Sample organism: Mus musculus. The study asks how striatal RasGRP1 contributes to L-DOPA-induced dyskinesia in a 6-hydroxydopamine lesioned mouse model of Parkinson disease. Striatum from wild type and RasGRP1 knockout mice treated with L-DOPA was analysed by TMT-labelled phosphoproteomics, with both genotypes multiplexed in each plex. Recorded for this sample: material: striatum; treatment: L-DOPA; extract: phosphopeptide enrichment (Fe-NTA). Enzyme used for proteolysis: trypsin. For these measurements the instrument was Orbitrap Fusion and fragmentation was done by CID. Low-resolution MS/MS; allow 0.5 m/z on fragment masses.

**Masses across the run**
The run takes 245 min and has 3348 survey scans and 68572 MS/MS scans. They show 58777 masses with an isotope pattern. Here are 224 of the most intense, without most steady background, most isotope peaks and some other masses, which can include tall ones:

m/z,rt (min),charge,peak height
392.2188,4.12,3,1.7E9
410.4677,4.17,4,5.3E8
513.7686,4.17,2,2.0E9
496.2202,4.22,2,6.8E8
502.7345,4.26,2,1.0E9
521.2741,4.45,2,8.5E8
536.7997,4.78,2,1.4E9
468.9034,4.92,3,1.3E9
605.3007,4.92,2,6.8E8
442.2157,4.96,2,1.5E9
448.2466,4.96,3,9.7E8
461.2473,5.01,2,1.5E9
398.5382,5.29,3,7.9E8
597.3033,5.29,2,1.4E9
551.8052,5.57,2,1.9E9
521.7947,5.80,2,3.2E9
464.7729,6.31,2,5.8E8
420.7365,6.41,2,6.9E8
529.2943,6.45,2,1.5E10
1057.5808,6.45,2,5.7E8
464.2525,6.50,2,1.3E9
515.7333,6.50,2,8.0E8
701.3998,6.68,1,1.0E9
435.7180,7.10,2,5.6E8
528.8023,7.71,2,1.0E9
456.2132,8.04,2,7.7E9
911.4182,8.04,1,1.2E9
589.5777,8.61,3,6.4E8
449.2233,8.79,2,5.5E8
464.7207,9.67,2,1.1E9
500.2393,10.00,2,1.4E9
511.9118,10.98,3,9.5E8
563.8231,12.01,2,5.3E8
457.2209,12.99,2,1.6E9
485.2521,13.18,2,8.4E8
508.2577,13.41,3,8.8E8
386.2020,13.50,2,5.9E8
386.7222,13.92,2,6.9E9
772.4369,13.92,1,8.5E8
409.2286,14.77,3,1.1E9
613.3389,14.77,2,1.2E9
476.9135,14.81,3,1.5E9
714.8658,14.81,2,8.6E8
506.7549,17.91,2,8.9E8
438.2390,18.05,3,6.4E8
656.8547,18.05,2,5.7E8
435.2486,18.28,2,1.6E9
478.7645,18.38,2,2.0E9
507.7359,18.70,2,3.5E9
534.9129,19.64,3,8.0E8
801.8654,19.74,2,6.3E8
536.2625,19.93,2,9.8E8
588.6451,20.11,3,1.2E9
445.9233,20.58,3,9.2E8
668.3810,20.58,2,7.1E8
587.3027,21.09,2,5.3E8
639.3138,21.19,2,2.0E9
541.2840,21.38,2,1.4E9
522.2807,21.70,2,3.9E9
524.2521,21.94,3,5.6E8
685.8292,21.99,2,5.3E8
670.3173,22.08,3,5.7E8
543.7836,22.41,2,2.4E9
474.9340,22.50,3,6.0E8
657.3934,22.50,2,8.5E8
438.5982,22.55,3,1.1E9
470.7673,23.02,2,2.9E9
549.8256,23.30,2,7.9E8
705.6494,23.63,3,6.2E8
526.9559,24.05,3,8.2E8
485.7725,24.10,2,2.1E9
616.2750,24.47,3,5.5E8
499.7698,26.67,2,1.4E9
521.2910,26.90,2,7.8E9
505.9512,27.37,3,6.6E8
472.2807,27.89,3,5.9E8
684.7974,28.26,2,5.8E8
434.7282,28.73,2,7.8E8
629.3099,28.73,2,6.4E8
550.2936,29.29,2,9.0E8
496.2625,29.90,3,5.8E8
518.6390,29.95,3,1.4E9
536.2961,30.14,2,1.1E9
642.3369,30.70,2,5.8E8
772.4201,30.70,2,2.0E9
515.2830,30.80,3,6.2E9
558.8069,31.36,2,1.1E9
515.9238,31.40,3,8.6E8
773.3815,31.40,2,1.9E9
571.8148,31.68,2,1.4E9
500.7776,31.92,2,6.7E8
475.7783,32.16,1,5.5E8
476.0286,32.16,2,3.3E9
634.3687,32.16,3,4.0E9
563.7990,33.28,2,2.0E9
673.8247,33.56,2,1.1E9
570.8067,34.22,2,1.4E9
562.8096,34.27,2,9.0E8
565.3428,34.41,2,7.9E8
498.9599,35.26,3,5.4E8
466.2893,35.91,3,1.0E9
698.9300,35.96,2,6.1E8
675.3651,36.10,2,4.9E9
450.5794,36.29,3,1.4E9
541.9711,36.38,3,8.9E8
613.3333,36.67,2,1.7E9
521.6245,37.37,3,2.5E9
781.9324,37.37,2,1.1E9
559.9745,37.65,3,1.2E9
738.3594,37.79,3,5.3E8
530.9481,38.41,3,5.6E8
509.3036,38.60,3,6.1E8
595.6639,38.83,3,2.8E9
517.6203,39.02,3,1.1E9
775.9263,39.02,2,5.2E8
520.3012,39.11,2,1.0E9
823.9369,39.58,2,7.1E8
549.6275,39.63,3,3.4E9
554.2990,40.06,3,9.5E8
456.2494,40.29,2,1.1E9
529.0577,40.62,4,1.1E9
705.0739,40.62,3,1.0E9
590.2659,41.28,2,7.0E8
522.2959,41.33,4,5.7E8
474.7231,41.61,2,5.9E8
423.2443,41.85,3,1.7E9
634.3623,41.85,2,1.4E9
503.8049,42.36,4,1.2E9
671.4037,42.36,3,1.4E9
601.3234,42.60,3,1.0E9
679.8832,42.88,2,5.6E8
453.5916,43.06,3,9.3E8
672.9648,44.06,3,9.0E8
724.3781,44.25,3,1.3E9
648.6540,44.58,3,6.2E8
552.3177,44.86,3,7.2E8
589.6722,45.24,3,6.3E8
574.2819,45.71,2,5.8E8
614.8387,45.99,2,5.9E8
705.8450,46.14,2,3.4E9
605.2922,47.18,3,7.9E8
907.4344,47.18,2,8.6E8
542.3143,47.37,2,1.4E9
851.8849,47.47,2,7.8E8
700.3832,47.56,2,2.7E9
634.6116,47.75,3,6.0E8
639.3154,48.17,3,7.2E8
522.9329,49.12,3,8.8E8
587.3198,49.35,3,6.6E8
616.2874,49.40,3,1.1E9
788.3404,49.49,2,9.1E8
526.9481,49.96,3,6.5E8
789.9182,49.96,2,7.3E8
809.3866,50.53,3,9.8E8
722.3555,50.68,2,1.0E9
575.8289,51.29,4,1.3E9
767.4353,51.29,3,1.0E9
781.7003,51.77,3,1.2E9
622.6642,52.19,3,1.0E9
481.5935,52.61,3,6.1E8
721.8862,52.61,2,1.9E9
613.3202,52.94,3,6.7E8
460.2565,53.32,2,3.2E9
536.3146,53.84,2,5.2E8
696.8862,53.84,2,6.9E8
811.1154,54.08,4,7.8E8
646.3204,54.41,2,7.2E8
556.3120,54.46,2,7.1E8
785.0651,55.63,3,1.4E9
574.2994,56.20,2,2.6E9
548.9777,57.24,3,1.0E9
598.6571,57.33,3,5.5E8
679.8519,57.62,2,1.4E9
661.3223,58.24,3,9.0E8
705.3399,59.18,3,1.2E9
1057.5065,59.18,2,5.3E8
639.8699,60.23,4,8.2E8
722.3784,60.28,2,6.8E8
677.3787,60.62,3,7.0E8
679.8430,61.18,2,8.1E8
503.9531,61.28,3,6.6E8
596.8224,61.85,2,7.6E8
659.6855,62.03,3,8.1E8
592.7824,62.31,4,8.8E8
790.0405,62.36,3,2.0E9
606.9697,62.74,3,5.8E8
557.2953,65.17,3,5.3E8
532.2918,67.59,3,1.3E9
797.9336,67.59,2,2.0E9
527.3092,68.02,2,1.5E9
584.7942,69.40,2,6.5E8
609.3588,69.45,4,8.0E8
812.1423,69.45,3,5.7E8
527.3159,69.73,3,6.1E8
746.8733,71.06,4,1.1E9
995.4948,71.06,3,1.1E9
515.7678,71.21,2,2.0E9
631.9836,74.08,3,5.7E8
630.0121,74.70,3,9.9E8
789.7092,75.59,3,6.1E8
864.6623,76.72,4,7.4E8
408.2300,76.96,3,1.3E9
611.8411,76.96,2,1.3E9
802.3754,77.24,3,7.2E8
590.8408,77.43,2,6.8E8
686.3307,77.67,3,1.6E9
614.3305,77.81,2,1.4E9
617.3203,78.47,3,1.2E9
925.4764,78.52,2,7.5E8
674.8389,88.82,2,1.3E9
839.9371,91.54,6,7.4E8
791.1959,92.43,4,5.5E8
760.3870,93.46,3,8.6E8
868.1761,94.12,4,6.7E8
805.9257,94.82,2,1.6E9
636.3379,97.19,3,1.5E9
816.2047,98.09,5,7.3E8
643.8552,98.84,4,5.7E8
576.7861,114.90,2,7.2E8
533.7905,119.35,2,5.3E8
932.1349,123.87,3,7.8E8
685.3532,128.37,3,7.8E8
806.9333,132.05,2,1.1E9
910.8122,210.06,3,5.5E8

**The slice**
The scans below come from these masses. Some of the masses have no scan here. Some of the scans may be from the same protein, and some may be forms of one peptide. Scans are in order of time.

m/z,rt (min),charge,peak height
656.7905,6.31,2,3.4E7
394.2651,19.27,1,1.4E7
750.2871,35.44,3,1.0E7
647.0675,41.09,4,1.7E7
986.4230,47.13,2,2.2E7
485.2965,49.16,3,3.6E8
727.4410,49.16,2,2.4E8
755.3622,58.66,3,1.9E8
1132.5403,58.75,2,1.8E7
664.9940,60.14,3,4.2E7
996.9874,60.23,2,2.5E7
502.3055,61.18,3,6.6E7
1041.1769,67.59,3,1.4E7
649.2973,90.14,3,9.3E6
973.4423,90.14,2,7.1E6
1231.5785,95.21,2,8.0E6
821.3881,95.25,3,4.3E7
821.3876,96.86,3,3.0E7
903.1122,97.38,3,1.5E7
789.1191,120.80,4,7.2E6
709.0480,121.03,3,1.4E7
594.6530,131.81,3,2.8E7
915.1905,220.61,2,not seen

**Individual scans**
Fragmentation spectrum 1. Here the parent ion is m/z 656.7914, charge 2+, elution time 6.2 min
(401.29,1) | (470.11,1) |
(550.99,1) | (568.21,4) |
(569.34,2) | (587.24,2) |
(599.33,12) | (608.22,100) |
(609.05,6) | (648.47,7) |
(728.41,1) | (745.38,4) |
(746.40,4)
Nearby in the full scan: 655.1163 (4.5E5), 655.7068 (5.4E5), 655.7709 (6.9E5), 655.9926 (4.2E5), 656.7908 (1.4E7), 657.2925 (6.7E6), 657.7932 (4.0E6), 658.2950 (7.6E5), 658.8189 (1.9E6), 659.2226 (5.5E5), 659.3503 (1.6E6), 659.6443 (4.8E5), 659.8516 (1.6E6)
Suggested sequence: no reliable match

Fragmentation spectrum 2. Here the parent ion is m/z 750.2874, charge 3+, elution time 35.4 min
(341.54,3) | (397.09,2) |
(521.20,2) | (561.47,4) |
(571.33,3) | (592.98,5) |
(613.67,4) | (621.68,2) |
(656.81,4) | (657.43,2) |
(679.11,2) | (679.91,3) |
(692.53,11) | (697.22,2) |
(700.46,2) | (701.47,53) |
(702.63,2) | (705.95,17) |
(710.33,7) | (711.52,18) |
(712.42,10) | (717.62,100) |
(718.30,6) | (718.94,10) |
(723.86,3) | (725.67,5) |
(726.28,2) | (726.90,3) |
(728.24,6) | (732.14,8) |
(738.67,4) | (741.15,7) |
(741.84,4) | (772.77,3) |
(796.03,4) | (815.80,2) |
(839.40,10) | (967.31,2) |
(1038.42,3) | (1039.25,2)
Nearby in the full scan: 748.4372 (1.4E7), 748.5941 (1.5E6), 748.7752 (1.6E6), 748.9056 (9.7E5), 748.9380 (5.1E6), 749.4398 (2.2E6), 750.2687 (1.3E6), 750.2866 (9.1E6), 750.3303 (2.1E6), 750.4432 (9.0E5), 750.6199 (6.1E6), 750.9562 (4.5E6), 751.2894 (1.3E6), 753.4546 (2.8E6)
Suggested sequence: (+229.16)-SEDYDAGGS(+79.97)QDDEGSHDR
Confidence: high
Assigned peaks:
ion	m/z
b3	561.47
y5	571.33
y11-H3PO4++	592.98
y13-H3PO4++	656.81
y6	700.46
y13++	705.95
y15-H3PO4++	796.03
b5	839.40

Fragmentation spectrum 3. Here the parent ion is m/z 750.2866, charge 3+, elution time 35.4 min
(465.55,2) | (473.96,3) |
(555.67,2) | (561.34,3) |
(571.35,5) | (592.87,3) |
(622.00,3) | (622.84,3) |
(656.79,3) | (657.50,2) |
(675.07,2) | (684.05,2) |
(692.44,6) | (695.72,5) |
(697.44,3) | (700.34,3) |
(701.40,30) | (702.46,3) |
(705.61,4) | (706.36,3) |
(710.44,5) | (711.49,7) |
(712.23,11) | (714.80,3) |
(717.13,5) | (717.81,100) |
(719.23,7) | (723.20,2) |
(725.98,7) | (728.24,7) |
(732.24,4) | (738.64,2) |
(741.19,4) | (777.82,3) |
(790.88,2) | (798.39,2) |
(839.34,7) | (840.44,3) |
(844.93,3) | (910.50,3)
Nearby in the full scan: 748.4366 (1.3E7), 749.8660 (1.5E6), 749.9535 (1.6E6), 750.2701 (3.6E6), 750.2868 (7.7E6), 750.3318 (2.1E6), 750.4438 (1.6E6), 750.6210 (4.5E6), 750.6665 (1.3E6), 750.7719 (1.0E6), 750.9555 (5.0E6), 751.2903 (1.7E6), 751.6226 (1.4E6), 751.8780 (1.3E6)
Same precursor as scan 2 and at about the same time. Recurring here: that scan's b3, b5, y5 and y6.
Suggested sequence: (+229.16)-SEDYDAGGS(+79.97)QDDEGSHDR
Confidence: fairly high
Assigned peaks:
ion	m/z
b3	561.34
y5	571.35
y6	700.34
precursor-H3PO4+++	717.81
b5	839.34
b5 isotope	840.44
b6	910.50

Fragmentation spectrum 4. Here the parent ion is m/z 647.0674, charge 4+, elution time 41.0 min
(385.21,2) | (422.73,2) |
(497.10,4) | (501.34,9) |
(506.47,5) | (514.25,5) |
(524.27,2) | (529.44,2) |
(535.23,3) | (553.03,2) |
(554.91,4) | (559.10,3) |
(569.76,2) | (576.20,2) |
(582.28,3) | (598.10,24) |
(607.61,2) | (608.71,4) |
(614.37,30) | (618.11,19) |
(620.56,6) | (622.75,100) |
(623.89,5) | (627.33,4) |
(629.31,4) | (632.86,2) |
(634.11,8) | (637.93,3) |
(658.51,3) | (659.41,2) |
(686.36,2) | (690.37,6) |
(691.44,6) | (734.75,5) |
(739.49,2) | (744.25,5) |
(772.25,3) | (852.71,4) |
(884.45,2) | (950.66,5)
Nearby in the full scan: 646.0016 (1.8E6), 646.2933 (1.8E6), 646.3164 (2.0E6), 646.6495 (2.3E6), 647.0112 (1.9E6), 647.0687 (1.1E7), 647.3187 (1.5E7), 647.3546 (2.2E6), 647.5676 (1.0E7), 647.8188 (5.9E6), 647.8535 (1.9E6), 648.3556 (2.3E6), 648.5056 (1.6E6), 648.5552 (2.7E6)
Suggested sequence: (+229.16)-K(+229.16)QGGGDHQIHSAS(+79.97)DDEIPR
Confidence: medium
Close rivals: (+229.16)-K(+229.16)QGGGDHQIHS(+79.97)ASDDEIPR - very low
Assigned peaks for the first candidate:
ion	m/z
b6++	501.34
y4	514.25
y10-H3PO4++	554.91
precursor-H3PO4++++	622.75
y5	629.31
b9++	690.37
y8-H3PO4	884.45

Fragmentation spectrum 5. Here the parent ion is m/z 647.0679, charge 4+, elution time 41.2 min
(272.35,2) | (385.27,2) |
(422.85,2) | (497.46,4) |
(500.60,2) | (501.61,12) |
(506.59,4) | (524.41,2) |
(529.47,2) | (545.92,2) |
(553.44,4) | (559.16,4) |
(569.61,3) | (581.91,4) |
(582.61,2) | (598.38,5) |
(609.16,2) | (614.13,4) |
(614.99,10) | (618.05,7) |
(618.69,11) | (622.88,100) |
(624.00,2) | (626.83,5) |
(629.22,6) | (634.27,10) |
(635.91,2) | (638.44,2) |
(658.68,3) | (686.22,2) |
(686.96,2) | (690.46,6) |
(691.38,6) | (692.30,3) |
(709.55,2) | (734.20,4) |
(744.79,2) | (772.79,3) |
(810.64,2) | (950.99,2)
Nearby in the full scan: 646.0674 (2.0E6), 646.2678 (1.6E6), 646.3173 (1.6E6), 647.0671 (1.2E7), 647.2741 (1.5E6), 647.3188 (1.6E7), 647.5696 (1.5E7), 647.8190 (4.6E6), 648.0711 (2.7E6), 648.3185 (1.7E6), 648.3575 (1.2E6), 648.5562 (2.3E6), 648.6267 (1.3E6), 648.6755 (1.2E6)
Suggested sequence: (+229.16)-K(+229.16)QGGGDHQIHSAS(+79.97)DDEIPR
Confidence: low
Close rivals: (+229.16)-K(+229.16)QGGGDHQIHS(+79.97)ASDDEIPR - low
Assigned peaks for the first candidate:
ion	m/z
b6++	501.61
b13+++	614.99
y17-H2O+++ or y17-NH3+++	618.69
precursor-H3PO4++++	622.88
y5	629.22
b8++ or y18-H3PO4+++	634.27
b9++	690.46

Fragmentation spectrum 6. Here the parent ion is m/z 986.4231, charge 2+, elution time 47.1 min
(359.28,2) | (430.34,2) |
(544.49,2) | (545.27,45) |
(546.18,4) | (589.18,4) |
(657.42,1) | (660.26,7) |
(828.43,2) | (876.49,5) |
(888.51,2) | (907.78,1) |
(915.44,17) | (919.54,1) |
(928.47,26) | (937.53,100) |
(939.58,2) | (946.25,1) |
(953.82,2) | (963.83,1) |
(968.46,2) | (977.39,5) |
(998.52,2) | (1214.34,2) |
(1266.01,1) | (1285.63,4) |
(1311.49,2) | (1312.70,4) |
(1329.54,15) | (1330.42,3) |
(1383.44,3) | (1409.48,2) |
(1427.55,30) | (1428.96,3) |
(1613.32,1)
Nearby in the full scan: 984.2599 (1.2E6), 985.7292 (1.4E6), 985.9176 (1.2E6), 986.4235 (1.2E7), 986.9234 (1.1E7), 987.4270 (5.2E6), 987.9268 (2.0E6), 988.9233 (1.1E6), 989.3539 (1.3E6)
Suggested sequence: (+229.16)-EADPGET(+79.97)SSEAPSETR
Confidence: medium
Close rivals: (+229.16)-EADPGETS(+79.97)SEAPSETR - very low
Assigned peaks for the first candidate:
ion	m/z
b1	359.28
b2	430.34
b3	545.27
b3 isotope	546.18
y5	589.18
y6	660.26
b6	828.43
y8	876.49
precursor-H3PO4++	937.53
precursor-H2O++	977.39
b8-H3PO4	998.52
b11-H3PO4	1285.63
y13-H3PO4	1329.54
b11	1383.44
y13-H2O	1409.48
y13	1427.55

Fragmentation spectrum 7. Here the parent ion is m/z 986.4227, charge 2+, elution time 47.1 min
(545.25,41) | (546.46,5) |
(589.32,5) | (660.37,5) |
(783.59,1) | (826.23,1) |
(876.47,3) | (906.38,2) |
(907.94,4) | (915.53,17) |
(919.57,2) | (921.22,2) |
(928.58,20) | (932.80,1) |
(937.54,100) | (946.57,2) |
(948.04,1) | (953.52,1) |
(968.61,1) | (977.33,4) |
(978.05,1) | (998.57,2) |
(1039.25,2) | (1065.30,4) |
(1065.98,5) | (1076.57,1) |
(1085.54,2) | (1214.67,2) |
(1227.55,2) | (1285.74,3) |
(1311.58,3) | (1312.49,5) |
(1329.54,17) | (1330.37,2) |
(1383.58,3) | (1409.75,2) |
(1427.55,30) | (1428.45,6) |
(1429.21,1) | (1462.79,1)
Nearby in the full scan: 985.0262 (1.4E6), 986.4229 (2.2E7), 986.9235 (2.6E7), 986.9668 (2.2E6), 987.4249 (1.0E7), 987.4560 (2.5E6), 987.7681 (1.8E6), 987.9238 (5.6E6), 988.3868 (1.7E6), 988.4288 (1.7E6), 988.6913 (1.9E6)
Suggested sequence: (+229.16)-EADPGET(+79.97)SSEAPSETR
Confidence: low
Close rivals: (+229.16)-EADPGETS(+79.97)SEAPSETR - low
Assigned peaks for the first candidate:
ion	m/z
b3	545.25
y5	589.32
y6	660.37
y8	876.47
precursor-H3PO4++	937.54
b8-H3PO4	998.57
b9-H3PO4	1085.54
b11-H3PO4	1285.74
y13-H3PO4	1329.54
y13-H3PO4 isotope	1330.37
b11	1383.58
y13	1427.55
y13 isotope	1428.45

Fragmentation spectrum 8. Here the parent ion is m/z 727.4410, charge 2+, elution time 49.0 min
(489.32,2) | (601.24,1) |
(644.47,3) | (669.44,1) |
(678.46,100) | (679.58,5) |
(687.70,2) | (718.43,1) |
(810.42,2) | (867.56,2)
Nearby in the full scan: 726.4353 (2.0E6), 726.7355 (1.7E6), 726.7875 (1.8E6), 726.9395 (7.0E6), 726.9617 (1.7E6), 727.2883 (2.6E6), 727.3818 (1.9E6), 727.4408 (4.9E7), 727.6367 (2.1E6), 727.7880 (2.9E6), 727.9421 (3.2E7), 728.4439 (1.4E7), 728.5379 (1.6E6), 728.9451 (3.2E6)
Suggested sequence: (+229.16)-GK(+229.16)PGS(+79.97)IK(+229.16)
Confidence: fairly high
Assigned peaks:
ion	m/z
y2	489.32
b2	644.47
precursor-H3PO4++	678.46
y5	810.42
b5-H3PO4	867.56

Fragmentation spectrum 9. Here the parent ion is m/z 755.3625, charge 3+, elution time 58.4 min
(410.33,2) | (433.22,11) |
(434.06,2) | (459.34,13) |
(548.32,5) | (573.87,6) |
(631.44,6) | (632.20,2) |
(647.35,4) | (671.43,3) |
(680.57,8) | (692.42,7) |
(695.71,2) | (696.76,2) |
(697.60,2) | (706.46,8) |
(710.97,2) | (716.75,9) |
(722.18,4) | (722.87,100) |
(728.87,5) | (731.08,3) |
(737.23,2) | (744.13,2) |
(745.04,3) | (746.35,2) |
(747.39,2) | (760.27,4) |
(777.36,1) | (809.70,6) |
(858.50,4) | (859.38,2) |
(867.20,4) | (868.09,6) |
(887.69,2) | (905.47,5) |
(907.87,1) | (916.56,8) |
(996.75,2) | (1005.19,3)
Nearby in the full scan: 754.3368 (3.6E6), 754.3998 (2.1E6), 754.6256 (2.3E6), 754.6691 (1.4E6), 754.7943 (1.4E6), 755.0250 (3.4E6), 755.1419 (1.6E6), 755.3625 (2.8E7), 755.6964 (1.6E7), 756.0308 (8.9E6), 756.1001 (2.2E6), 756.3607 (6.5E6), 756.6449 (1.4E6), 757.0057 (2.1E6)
Suggested sequence: (+229.16)-K(+229.16)GTGDC(+57.02)S(+79.97)DEEVDGK(+229.16)
Confidence: fairly high
Close rivals: (+229.16)-K(+229.16)GT(+79.97)GDC(+57.02)SDEEVDGK(+229.16) - very low
Assigned peaks for the first candidate:
ion	m/z
y2	433.22
y2 isotope	434.06
b5++	459.34
y3	548.32
b7-H3PO4++	573.87
b8-H3PO4++	631.44
y4	647.35
precursor-H3PO4+++	722.87
y6	905.47
b12++	916.56

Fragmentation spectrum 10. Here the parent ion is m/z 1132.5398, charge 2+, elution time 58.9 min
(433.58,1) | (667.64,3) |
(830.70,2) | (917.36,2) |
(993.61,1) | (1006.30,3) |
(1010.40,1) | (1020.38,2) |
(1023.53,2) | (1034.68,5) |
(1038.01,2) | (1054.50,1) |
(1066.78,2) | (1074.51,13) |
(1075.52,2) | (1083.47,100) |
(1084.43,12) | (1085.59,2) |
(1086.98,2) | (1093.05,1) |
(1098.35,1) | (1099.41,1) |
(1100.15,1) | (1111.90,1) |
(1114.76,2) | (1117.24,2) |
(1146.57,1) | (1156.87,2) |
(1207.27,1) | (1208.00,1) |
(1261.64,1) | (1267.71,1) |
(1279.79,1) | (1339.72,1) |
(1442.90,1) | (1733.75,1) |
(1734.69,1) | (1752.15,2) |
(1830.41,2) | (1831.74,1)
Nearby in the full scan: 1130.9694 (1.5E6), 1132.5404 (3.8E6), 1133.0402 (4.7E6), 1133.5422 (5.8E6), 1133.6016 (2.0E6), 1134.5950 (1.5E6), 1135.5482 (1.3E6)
Suggested sequence: (+229.16)-K(+229.16)GTGDC(+57.02)S(+79.97)DEEVDGK(+229.16)
Confidence: low
Close rivals: (+229.16)-K(+229.16)GT(+79.97)GDC(+57.02)SDEEVDGK(+229.16) - very low
Assigned peaks for the first candidate:
ion	m/z
precursor-H3PO4++	1083.47
b7-H3PO4	1146.57
b8-H3PO4	1261.64
b12-H3PO4	1733.75
b12-H3PO4 isotope	1734.69

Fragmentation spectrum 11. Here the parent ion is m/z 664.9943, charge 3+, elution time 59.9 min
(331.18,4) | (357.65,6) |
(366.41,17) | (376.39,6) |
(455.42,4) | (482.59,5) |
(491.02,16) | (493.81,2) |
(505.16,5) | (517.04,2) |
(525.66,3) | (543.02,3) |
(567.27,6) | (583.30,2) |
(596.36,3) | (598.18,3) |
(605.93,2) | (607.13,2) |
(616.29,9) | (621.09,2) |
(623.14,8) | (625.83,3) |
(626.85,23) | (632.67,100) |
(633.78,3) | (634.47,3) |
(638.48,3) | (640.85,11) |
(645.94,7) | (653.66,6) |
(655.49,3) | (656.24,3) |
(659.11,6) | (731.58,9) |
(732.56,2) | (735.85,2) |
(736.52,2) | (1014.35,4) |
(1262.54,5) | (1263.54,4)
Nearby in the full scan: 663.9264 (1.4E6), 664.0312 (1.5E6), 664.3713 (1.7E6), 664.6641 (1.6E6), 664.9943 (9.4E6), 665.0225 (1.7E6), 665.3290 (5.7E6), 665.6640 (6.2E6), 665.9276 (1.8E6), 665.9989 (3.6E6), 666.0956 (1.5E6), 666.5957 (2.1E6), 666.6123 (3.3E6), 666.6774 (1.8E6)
Suggested sequence: (+229.16)-TPPAANQAS(+79.97)DPEEK(+229.16)
Confidence: high
Assigned peaks:
ion	m/z
b1	331.18
y4++	366.41
y1	376.39
b7++	455.42
b8++	491.02
y7-H3PO4++	493.81
y2	505.16
y7++	543.02
b4	596.36
y3-H2O	616.29
precursor-H3PO4+++	632.67
y3	634.47
precursor-H2O+++	659.11
y4	731.58
y4 isotope	732.56
b12-H2O++	735.85
b10	1262.54
b10 isotope	1263.54

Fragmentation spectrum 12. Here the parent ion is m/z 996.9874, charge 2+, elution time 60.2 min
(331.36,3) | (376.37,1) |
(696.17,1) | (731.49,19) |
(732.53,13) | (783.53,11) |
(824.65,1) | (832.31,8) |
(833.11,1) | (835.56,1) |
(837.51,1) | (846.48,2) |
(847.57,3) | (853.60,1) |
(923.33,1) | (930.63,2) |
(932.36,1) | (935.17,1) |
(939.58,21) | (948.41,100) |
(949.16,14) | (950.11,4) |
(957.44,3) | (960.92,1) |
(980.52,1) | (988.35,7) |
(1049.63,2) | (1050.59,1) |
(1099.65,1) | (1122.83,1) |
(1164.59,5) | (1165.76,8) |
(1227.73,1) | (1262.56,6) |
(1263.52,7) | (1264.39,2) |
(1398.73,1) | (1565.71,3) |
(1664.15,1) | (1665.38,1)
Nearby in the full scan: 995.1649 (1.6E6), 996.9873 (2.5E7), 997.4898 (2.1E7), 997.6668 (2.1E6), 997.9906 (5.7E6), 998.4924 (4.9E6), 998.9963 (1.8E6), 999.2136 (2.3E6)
Same neutral mass as scan 11, at another charge and at about the same time. Shared peaks include that scan's b1, b10 and y4.
Suggested sequence: (+229.16)-TPPAANQAS(+79.97)DPEEK(+229.16)
Confidence: fairly high
Assigned peaks:
ion	m/z
b1	331.36
y4	731.49
y12++	783.53
y13++	832.31
y5	846.48
precursor-H3PO4++	948.41
b8	980.52
b9-H3PO4	1049.63
b9-H3PO4 isotope	1050.59
b10-H3PO4	1164.59
b10	1262.56
y12	1565.71

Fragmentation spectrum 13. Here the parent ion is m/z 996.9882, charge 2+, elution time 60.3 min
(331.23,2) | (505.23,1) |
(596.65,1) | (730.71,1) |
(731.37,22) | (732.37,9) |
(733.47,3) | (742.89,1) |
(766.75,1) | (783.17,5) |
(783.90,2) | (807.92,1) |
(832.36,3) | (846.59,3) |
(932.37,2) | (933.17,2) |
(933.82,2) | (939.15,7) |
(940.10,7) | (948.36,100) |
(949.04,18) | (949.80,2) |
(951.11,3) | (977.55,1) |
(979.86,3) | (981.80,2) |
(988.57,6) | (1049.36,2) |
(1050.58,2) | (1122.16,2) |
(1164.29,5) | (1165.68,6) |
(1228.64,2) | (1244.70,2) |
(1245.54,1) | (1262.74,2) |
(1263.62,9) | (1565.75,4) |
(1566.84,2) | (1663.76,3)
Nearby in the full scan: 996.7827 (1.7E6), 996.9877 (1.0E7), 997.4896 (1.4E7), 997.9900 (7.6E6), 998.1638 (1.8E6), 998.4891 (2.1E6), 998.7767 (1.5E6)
Same precursor as scan 12 and at about the same time. Shared peaks include scan 12's b10, y4, y5, y12 and y13++.
Suggested sequence: (+229.16)-TPPAANQAS(+79.97)DPEEK(+229.16)
Confidence: high
Assigned peaks:
ion	m/z
y4	731.37
y4 isotope	732.37
y13-H3PO4++	783.17
y13++	832.36
y5	846.59
precursor-H3PO4++	948.36
y9-H3PO4	1228.64
b10	1262.74
y12	1565.75
y12 isotope	1566.84

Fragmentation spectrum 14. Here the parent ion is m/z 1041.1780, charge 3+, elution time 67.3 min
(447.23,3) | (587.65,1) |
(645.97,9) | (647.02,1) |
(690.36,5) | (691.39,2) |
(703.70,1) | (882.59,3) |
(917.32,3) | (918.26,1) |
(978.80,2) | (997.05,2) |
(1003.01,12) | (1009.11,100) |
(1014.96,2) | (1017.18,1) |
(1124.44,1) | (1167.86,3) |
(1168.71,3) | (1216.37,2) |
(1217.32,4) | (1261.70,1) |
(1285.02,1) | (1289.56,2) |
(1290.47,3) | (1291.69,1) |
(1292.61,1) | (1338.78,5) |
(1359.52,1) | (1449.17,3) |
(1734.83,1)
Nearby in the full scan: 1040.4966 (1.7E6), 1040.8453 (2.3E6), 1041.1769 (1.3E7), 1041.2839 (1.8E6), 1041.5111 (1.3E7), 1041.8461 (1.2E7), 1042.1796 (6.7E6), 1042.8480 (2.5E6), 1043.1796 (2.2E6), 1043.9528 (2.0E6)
Suggested sequence: (+229.16)-K(+229.16)GTGDC(+57.02)S(+79.97)DEEVDGK(+229.16)ADGADAK(+229.16)
Confidence: low
Close rivals: (+229.16)-K(+229.16)GT(+79.97)GDC(+57.02)SDEEVDGK(+229.16)ADGADAK(+229.16) - very low
Assigned peaks for the first candidate:
ion	m/z
y2	447.23
y9++	645.97
y5	690.36
y5 isotope	691.39
b5	917.32
b5 isotope	918.26
b16-H3PO4++	1167.86
y9	1290.47
b8	1359.52

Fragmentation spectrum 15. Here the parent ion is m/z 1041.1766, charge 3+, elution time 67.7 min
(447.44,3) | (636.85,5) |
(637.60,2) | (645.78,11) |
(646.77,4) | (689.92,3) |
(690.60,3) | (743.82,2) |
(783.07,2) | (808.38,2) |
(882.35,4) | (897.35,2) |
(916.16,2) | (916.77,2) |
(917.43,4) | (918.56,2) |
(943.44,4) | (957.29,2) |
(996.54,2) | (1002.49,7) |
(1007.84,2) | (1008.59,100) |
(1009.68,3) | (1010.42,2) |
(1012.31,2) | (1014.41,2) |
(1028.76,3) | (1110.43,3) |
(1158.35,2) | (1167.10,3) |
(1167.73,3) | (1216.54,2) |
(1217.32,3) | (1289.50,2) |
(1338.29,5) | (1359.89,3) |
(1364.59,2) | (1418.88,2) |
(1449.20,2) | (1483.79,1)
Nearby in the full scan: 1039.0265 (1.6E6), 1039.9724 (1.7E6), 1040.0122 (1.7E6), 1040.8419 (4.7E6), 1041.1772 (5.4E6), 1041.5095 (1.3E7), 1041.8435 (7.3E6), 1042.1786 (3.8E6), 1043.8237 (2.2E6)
Suggested sequence: (+229.16)-K(+229.16)GTGDC(+57.02)S(+79.97)DEEVDGK(+229.16)ADGADAK(+229.16)
Confidence: medium
Close rivals: (+229.16)-K(+229.16)GT(+79.97)GDC(+57.02)SDEEVDGK(+229.16)ADGADAK(+229.16) - very low
Assigned peaks for the first candidate:
ion	m/z
y2	447.44
y9++	645.78
y5	690.60
y13++	882.35
precursor-H3PO4+++	1008.59
b15-H3PO4++	1110.43
b16-H3PO4++	1167.73
b19-H3PO4++	1289.50
b19++	1338.29
b8	1359.89

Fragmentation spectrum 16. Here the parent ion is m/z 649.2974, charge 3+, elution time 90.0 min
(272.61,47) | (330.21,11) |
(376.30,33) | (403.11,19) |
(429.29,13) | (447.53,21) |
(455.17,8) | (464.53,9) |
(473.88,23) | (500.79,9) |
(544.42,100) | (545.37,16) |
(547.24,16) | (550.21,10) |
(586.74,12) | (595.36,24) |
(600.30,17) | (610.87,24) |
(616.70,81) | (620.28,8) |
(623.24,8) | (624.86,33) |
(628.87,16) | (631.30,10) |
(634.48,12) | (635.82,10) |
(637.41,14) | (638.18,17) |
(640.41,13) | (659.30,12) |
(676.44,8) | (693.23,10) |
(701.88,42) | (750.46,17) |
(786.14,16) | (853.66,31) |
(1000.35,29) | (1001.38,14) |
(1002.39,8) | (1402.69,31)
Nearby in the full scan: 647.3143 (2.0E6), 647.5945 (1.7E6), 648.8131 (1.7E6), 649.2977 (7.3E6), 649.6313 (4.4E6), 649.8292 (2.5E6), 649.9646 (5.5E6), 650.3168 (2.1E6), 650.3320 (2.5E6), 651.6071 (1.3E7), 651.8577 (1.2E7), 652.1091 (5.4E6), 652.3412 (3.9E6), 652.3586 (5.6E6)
Suggested sequence: (+229.16)-AQS(+79.97)PC(+57.02)FGDDDPAK(+229.16)
Confidence: high
Assigned peaks:
ion	m/z
y3++	272.61
y4++	330.21
y1	376.30
b2	429.29
y2	447.53
y7++	473.88
b6++	500.79
y3	544.42
y3 isotope	545.37
y8++	547.24
b8++	586.74
b4-H3PO4 or b9-H3PO4++	595.36
precursor-H3PO4+++	616.70
y4	659.30
b4	693.23
b10++	701.88
b11++ or y11-H2O++	750.46
b12++	786.14
b5	853.66
b6	1000.35
b6 isotope	1001.38
b10	1402.69

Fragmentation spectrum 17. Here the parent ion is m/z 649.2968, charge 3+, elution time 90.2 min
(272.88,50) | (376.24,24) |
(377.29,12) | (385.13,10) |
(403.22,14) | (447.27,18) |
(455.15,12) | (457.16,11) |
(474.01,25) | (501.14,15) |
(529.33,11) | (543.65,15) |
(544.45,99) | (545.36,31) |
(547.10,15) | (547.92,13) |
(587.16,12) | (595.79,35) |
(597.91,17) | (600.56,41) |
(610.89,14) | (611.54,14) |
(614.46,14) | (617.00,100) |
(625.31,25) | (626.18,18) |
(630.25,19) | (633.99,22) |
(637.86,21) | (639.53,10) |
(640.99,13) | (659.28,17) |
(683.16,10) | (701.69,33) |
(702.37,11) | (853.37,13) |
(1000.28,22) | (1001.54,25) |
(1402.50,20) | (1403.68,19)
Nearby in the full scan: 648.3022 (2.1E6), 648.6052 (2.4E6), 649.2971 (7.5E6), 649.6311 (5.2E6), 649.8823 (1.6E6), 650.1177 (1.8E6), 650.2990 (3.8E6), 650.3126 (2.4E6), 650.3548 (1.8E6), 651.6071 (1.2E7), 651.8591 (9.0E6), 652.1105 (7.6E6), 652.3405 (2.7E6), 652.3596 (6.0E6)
Same precursor as scan 16 and at about the same time. The peaks in common include that scan's b10++, y1, y2, y3, y3++, y4, y7++ and y8++.
Suggested sequence: (+229.16)-AQS(+79.97)PC(+57.02)FGDDDPAK(+229.16)
Confidence: high
Assigned peaks:
ion	m/z
y3++	272.88
y1	376.24
y2	447.27
y7++	474.01
b6++	501.14
b7++	529.33
y3	544.45
y3 isotope	545.36
y8++	547.10
b8++	587.16
precursor-H3PO4+++	617.00
y4	659.28
b10++	701.69
b5	853.37
b6	1000.28
b10	1402.50
b10 isotope	1403.68

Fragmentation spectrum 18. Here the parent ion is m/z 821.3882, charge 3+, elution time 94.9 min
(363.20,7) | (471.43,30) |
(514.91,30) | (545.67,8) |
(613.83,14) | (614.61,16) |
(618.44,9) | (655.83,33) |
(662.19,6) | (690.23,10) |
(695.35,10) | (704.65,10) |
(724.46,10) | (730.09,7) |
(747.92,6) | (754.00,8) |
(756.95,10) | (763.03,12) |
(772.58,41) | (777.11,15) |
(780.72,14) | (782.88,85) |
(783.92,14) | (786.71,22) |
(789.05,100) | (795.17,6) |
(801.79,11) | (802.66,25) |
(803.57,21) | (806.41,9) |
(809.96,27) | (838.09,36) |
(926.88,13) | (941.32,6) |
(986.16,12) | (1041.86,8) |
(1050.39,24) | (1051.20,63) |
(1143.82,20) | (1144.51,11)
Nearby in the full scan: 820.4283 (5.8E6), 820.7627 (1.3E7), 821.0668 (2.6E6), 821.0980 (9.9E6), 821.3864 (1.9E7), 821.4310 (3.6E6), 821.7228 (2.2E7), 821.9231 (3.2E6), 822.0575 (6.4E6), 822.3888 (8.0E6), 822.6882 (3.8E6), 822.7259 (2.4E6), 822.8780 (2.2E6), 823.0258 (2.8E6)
Suggested sequence: (+229.16)-K(+229.16)PASVSPTT(+79.97)PTS(+79.97)PTEGEAS
Confidence: low
Close rivals: (+229.16)-K(+229.16)PASVS(+79.97)PTTPTS(+79.97)PTEGEAS - very low; (+229.16)-K(+229.16)PASVSPTT(+79.97)PT(+79.97)SPTEGEAS - very low; (+229.16)-K(+229.16)PASVS(+79.97)PTT(+79.97)PTSPTEGEAS - very low
Assigned peaks for the first candidate:
ion	m/z
y4	363.20
b5++	471.43
b6++	514.91
b8++	613.83
b9-H3PO4++	655.83
y7	690.23
b9-H2O++	695.35
b9++	704.65
precursor-H3PO4+++	789.05
b12-H3PO4++	838.09
b14++	986.16
b15++	1050.39
b17++	1143.82

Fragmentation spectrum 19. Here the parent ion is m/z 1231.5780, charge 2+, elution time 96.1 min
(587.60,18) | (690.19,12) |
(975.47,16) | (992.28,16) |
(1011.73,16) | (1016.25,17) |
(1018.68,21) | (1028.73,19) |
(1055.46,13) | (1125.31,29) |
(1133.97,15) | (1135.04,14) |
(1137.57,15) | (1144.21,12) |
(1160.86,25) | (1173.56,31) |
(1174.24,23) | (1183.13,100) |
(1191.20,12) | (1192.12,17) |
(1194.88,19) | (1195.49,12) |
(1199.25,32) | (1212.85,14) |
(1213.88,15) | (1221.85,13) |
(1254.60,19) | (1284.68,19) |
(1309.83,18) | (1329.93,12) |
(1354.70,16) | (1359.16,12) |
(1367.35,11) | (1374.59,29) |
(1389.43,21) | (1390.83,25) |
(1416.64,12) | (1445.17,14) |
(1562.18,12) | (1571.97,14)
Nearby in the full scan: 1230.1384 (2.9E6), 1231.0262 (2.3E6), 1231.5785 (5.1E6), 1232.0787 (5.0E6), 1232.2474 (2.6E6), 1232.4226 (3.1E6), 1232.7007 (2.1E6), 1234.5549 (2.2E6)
Suggested sequence: (+229.16)-K(+229.16)PASVSPTT(+79.97)PTS(+79.97)PTEGEAS
Confidence: very low
Close rivals: (+229.16)-K(+229.16)PASVS(+79.97)PTTPTS(+79.97)PTEGEAS - very low; (+229.16)-K(+229.16)PASVSPT(+79.97)TPTS(+79.97)PTEGEAS - very low
Assigned peaks for the first candidate:
ion	m/z
b1	587.60
y7	690.19
b6-NH3	1011.73
b6	1028.73
y10	1055.46
b9-H3PO4	1309.83
b9-NH3	1390.83
y13-H2O	1416.64

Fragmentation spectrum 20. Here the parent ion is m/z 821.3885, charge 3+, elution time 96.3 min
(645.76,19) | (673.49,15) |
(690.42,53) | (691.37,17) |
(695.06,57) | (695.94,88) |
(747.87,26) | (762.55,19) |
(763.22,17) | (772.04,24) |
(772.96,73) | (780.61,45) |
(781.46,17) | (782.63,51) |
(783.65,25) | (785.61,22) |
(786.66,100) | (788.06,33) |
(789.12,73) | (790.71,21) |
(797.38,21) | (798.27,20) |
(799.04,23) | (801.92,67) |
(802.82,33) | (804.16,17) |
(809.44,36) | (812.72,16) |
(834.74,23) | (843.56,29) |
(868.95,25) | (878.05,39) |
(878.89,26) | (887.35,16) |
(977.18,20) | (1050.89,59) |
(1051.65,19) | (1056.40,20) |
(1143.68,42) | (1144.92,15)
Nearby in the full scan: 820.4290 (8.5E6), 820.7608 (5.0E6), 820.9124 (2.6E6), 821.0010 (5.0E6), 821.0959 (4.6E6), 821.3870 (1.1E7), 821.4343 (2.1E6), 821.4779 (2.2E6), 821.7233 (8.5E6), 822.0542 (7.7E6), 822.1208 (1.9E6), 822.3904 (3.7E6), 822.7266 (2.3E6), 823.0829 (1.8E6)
Suggested sequence: (+229.16)-K(+229.16)PASVS(+79.97)PTT(+79.97)PTSPTEGEAS
Confidence: very low
Close rivals: (+229.16)-K(+229.16)PASVS(+79.97)PTTPTS(+79.97)PTEGEAS - very low; (+229.16)-K(+229.16)PASVS(+79.97)PT(+79.97)TPTSPTEGEAS - very low; (+229.16)-K(+229.16)PAS(+79.97)VSPTT(+79.97)PTSPTEGEAS - very low
Assigned peaks for the first candidate:
ion	m/z
y7	690.42
y7 isotope	691.37
precursor-H3PO4+++	789.12
b11++	843.56
b12++	887.35
b14-H2O++	977.18
b15++	1050.89
b17++	1143.68

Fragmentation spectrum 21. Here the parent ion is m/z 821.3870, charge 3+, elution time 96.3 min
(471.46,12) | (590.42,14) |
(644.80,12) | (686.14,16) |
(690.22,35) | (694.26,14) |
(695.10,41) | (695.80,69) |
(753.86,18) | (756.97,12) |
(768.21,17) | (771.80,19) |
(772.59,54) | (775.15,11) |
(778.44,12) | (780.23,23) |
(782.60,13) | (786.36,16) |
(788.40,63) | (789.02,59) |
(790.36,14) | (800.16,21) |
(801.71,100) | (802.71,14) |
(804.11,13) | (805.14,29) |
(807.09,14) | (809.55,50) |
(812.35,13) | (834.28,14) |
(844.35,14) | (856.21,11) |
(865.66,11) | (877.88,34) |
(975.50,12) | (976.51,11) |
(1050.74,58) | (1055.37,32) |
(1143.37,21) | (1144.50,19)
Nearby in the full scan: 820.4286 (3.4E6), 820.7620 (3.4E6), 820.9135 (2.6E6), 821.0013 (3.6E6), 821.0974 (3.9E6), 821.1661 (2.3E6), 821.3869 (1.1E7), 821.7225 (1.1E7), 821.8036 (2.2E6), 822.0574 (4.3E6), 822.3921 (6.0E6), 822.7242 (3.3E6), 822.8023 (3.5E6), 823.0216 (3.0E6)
Suggested sequence: (+229.16)-K(+229.16)PASVS(+79.97)PTT(+79.97)PTSPTEGEAS
Confidence: very low
Close rivals: (+229.16)-K(+229.16)PAS(+79.97)VS(+79.97)PTTPTSPTEGEAS - very low; (+229.16)-K(+229.16)PASVS(+79.97)PT(+79.97)TPTSPTEGEAS - very low; (+229.16)-K(+229.16)PASVS(+79.97)PTTPTS(+79.97)PTEGEAS - very low
Assigned peaks for the first candidate:
ion	m/z
b5++	471.46
y7	690.22
b9-H3PO4++	695.80
precursor-H3PO4+++	788.40
y10	975.50
b15++	1050.74

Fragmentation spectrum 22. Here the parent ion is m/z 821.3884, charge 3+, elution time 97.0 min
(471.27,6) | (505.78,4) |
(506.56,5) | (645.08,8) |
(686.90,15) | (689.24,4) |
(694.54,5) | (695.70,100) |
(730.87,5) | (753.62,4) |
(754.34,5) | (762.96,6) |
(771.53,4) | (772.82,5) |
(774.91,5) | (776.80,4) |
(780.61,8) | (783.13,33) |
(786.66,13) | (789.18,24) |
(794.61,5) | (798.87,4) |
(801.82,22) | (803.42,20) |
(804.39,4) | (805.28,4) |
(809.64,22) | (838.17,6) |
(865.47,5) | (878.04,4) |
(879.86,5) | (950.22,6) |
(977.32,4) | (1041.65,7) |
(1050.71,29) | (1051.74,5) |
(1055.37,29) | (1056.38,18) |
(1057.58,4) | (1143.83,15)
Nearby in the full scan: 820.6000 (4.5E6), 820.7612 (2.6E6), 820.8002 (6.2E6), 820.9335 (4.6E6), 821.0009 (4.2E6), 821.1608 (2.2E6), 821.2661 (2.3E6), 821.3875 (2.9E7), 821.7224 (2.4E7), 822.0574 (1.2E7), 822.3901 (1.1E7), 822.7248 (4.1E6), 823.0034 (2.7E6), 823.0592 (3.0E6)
Suggested sequence: (+229.16)-K(+229.16)PASVS(+79.97)PTTPTS(+79.97)PTEGEAS
Confidence: low
Close rivals: (+229.16)-K(+229.16)PASVS(+79.97)PTT(+79.97)PTSPTEGEAS - very low; (+229.16)-K(+229.16)PASVSPTT(+79.97)PTS(+79.97)PTEGEAS - very low; (+229.16)-K(+229.16)PASVS(+79.97)PT(+79.97)TPTSPTEGEAS - very low
Assigned peaks for the first candidate:
ion	m/z
b6-H3PO4++	505.78
b9-H2O++	695.70
b11-H3PO4++	754.34
precursor-H3PO4+++	789.18
y15-H2O++	801.82
b11++	803.42
b12-H3PO4++	838.17
b15++	1050.71
y10	1055.37
y10 isotope	1056.38
b17++	1143.83

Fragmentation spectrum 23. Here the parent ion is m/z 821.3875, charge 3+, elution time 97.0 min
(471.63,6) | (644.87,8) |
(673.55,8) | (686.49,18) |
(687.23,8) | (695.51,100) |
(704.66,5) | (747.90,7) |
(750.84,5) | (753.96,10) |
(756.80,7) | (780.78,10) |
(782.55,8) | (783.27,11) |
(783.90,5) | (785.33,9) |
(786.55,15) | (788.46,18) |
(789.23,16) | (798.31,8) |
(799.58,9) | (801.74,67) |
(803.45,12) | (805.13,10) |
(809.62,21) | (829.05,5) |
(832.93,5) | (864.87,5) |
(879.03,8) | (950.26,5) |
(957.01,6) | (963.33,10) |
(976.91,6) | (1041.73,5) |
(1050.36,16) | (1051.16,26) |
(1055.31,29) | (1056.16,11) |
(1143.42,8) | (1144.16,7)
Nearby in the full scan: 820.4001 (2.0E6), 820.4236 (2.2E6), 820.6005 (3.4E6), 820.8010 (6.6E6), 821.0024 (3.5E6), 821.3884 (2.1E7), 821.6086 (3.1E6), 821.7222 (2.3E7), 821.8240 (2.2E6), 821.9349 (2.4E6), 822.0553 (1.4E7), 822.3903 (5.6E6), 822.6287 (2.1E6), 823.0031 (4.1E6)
Suggested sequence: (+229.16)-K(+229.16)PASVS(+79.97)PTTPTS(+79.97)PTEGEAS
Confidence: very low
Close rivals: (+229.16)-K(+229.16)PASVSPTT(+79.97)PTS(+79.97)PTEGEAS - very low; (+229.16)-K(+229.16)PASVS(+79.97)PTT(+79.97)PTSPTEGEAS - very low; (+229.16)-K(+229.16)PAS(+79.97)VSPTTPTS(+79.97)PTEGEAS - very low
Assigned peaks for the first candidate:
ion	m/z
b9-H2O++	695.51
b11++	803.45
b15++	1050.36
y10	1055.31
y10 isotope	1056.16
b17++	1143.42

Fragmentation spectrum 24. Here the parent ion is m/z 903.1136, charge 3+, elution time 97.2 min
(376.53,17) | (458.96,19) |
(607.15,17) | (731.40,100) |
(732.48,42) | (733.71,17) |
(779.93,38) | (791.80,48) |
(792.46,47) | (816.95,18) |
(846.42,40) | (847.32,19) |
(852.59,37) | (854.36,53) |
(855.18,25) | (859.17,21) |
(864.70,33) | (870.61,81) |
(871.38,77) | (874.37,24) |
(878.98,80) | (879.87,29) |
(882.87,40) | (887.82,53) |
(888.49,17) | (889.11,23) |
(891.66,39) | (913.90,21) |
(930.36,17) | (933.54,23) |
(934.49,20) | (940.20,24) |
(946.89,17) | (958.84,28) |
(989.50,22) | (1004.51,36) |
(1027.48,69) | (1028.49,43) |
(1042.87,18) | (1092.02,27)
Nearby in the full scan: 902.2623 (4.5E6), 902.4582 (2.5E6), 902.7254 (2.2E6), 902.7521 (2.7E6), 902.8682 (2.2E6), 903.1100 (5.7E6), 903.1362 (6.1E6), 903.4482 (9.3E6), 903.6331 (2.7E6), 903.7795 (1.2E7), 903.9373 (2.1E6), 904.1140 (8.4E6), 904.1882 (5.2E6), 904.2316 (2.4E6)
Suggested sequence: (+42.01)-S(+79.97)ELNTK(+229.16)TPPAANQASDPEEK(+229.16)
Confidence: very low
Close rivals: (+42.01)-SELNTK(+229.16)T(+79.97)PPAANQASDPEEK(+229.16) - very low; (+42.01)-SELNT(+79.97)K(+229.16)TPPAANQASDPEEK(+229.16) - very low
Assigned peaks for the first candidate:
ion	m/z
y4	731.40
y4 isotope	732.48
y13++	791.80
y5	846.42
y5 isotope	847.32
b13++	852.59
precursor-H3PO4+++	870.61
b14++	887.82
y6	933.54
b16-H3PO4++	940.20
y7	1004.51
b7-H3PO4	1027.48
b7-H3PO4 isotope	1028.49

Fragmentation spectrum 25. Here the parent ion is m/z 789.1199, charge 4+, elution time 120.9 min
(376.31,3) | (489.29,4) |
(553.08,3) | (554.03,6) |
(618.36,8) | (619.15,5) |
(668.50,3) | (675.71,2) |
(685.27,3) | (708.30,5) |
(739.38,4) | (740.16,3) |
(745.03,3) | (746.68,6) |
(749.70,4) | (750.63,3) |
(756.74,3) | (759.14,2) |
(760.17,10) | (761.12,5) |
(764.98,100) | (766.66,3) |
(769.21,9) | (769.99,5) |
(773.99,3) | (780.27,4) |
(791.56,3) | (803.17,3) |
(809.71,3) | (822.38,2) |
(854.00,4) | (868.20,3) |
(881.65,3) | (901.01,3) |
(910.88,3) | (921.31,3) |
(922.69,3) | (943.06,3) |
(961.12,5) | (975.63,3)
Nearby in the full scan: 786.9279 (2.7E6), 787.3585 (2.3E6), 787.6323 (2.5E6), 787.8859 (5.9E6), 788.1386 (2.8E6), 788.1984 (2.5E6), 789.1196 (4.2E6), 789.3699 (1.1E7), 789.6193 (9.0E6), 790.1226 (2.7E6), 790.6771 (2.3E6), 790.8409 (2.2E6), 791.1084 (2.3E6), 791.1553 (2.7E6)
Suggested sequence: (+229.16)-EEAT(+79.97)YGVWAERDSDEERPSFGGK(+229.16)
Confidence: low
Close rivals: (+229.16)-EEATYGVWAERDS(+79.97)DEERPSFGGK(+229.16) - very low
Assigned peaks for the first candidate:
ion	m/z
y1	376.31
precursor-H3PO4++++	764.98
b15-H3PO4++	975.63

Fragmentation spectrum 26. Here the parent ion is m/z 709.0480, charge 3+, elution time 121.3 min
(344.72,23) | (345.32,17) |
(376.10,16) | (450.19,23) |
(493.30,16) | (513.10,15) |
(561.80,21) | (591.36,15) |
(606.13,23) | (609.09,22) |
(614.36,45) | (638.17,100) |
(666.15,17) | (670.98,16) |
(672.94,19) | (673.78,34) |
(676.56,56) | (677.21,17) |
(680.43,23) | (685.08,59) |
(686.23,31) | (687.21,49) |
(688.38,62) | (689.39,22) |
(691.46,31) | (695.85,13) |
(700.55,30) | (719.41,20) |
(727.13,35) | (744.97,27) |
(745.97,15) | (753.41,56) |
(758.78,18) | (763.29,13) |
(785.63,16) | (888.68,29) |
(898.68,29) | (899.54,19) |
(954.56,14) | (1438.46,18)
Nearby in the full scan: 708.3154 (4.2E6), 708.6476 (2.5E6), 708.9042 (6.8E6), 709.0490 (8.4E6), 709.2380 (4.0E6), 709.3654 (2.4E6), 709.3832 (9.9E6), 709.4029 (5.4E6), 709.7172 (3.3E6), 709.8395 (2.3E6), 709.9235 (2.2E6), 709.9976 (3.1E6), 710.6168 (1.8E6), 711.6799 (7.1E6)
Suggested sequence: (+229.16)-SVS(+79.97)SNVASVSPIPAGSK(+229.16)
Confidence: low
Close rivals: (+229.16)-SVSS(+79.97)NVASVSPIPAGSK(+229.16) - low; (+229.16)-S(+79.97)VSSNVASVSPIPAGSK(+229.16) - very low
Assigned peaks for the first candidate:
ion	m/z
y5++	344.72
y1	376.10
y8++	493.30
b9-H2O++	561.80
y4	591.36
b10++	614.36
precursor-H3PO4+++	676.56
y5	688.38
y5 isotope	689.39
b6-H3PO4	785.63
y7	898.68
y7 isotope	899.54
b7	954.56

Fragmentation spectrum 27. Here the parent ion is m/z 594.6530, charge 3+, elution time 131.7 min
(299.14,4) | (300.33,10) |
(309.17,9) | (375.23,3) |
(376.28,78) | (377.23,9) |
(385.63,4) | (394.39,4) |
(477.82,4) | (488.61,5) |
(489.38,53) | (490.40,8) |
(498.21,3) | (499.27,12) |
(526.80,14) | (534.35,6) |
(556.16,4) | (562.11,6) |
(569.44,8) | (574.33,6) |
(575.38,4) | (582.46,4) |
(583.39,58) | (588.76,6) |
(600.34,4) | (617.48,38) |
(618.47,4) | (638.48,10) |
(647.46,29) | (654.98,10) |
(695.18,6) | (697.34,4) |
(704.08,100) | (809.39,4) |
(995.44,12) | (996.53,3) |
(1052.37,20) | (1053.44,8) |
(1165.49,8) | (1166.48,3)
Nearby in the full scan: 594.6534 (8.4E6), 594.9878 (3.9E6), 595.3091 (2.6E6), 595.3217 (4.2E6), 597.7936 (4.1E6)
Suggested sequence: (+229.16)-M(+15.99)LEEDMEVAIK(+229.16)
Confidence: fairly high
Assigned peaks:
ion	m/z
y1	376.28
y2	489.38
y8++	582.46
precursor-H2O+++	588.76
b9-H2O++ or y9-NH3++	638.48
b10++	704.08

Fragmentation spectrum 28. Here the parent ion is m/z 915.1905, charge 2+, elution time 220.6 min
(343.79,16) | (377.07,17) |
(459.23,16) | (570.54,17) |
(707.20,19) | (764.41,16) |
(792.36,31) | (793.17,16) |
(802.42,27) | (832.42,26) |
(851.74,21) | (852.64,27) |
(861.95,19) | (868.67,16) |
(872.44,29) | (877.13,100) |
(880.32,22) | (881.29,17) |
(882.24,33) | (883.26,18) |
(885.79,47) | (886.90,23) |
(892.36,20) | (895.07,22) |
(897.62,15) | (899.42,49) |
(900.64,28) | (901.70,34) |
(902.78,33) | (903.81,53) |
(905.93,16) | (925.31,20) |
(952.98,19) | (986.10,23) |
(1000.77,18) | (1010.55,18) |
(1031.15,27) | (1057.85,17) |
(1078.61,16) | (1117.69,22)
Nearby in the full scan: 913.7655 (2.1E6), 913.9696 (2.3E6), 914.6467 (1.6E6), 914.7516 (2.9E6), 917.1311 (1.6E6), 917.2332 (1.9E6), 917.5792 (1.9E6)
Suggested sequence: no peptide assigned

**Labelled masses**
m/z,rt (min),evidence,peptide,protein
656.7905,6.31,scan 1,not assigned,-
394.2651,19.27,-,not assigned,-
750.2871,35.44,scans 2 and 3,(+229.16)-SEDYDAGGS(+79.97)QDDEGSHDR,Btbd8
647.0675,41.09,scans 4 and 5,(+229.16)-K(+229.16)QGGGDHQIHSAS(+79.97)DDEIPR (site uncertain),Btbd8
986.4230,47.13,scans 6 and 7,(+229.16)-EADPGET(+79.97)SSEAPSETR (site uncertain),Plcb1
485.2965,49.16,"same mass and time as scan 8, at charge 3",(+229.16)-GK(+229.16)PGS(+79.97)IK(+229.16),Pcp4l1
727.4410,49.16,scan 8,(+229.16)-GK(+229.16)PGS(+79.97)IK(+229.16),Pcp4l1
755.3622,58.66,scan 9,(+229.16)-K(+229.16)GTGDC(+57.02)S(+79.97)DEEVDGK(+229.16) (site uncertain),Myh9
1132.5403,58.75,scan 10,(+229.16)-K(+229.16)GTGDC(+57.02)S(+79.97)DEEVDGK(+229.16) (site uncertain),Myh9
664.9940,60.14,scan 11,(+229.16)-TPPAANQAS(+79.97)DPEEK(+229.16),Pcp4l1
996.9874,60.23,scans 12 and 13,(+229.16)-TPPAANQAS(+79.97)DPEEK(+229.16),Pcp4l1
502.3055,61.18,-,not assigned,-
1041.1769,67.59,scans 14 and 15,(+229.16)-K(+229.16)GTGDC(+57.02)S(+79.97)DEEVDGK(+229.16)ADGADAK(+229.16) (site uncertain),Myh9
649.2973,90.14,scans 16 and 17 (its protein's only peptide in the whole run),(+229.16)-AQS(+79.97)PC(+57.02)FGDDDPAK(+229.16),Scrn1 (rests on one peptide)
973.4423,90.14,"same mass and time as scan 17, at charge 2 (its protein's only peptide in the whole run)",(+229.16)-AQS(+79.97)PC(+57.02)FGDDDPAK(+229.16),Scrn1 (rests on one peptide)
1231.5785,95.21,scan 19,(+229.16)-K(+229.16)PASVSPTT(+79.97)PTS(+79.97)PTEGEAS (only a guess),"Dync1li1, if the peptide is right"
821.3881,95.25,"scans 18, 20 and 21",(+229.16)-K(+229.16)PASVSPTT(+79.97)PTS(+79.97)PTEGEAS (uncertain),"Dync1li1, if the peptide is right"
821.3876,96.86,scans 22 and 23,(+229.16)-K(+229.16)PASVS(+79.97)PTTPTS(+79.97)PTEGEAS (only a guess),"Dync1li1, if the peptide is right"
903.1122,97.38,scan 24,(+42.01)-S(+79.97)ELNTK(+229.16)TPPAANQASDPEEK(+229.16) (site uncertain),Pcp4l1
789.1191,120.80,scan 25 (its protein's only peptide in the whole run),(+229.16)-EEAT(+79.97)YGVWAERDSDEERPSFGGK(+229.16) (only a guess),"Tfip11, if the peptide is right (rests on one peptide)"
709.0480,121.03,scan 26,(+229.16)-SVS(+79.97)SNVASVSPIPAGSK(+229.16) (site uncertain),Dync1li1
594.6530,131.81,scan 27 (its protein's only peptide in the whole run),(+229.16)-M(+15.99)LEEDMEVAIK(+229.16),Rab23 (rests on one peptide)
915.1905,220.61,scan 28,not assigned,-

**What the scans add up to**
- Scans 2, 3, 4 and 5: 2 peptides of BTB/POZ domain-containing protein 8 (Btbd8, D3YUB6). These scans cover residues 1226-1243 and 1285-1303 of its 1751 residues.
- Scans 8, 11, 12, 13 and 24: 3 peptides of Purkinje cell protein 4-like protein 1 (Pcp4l1, Q6W8Q3). These scans cover residues 2-28 of its 68 residues.
- Scans 9, 10, 14 and 15: 2 peptides of Myosin-9 (Myh9, Q8VDD5). These scans cover residues 1937-1957 of its 1960 residues.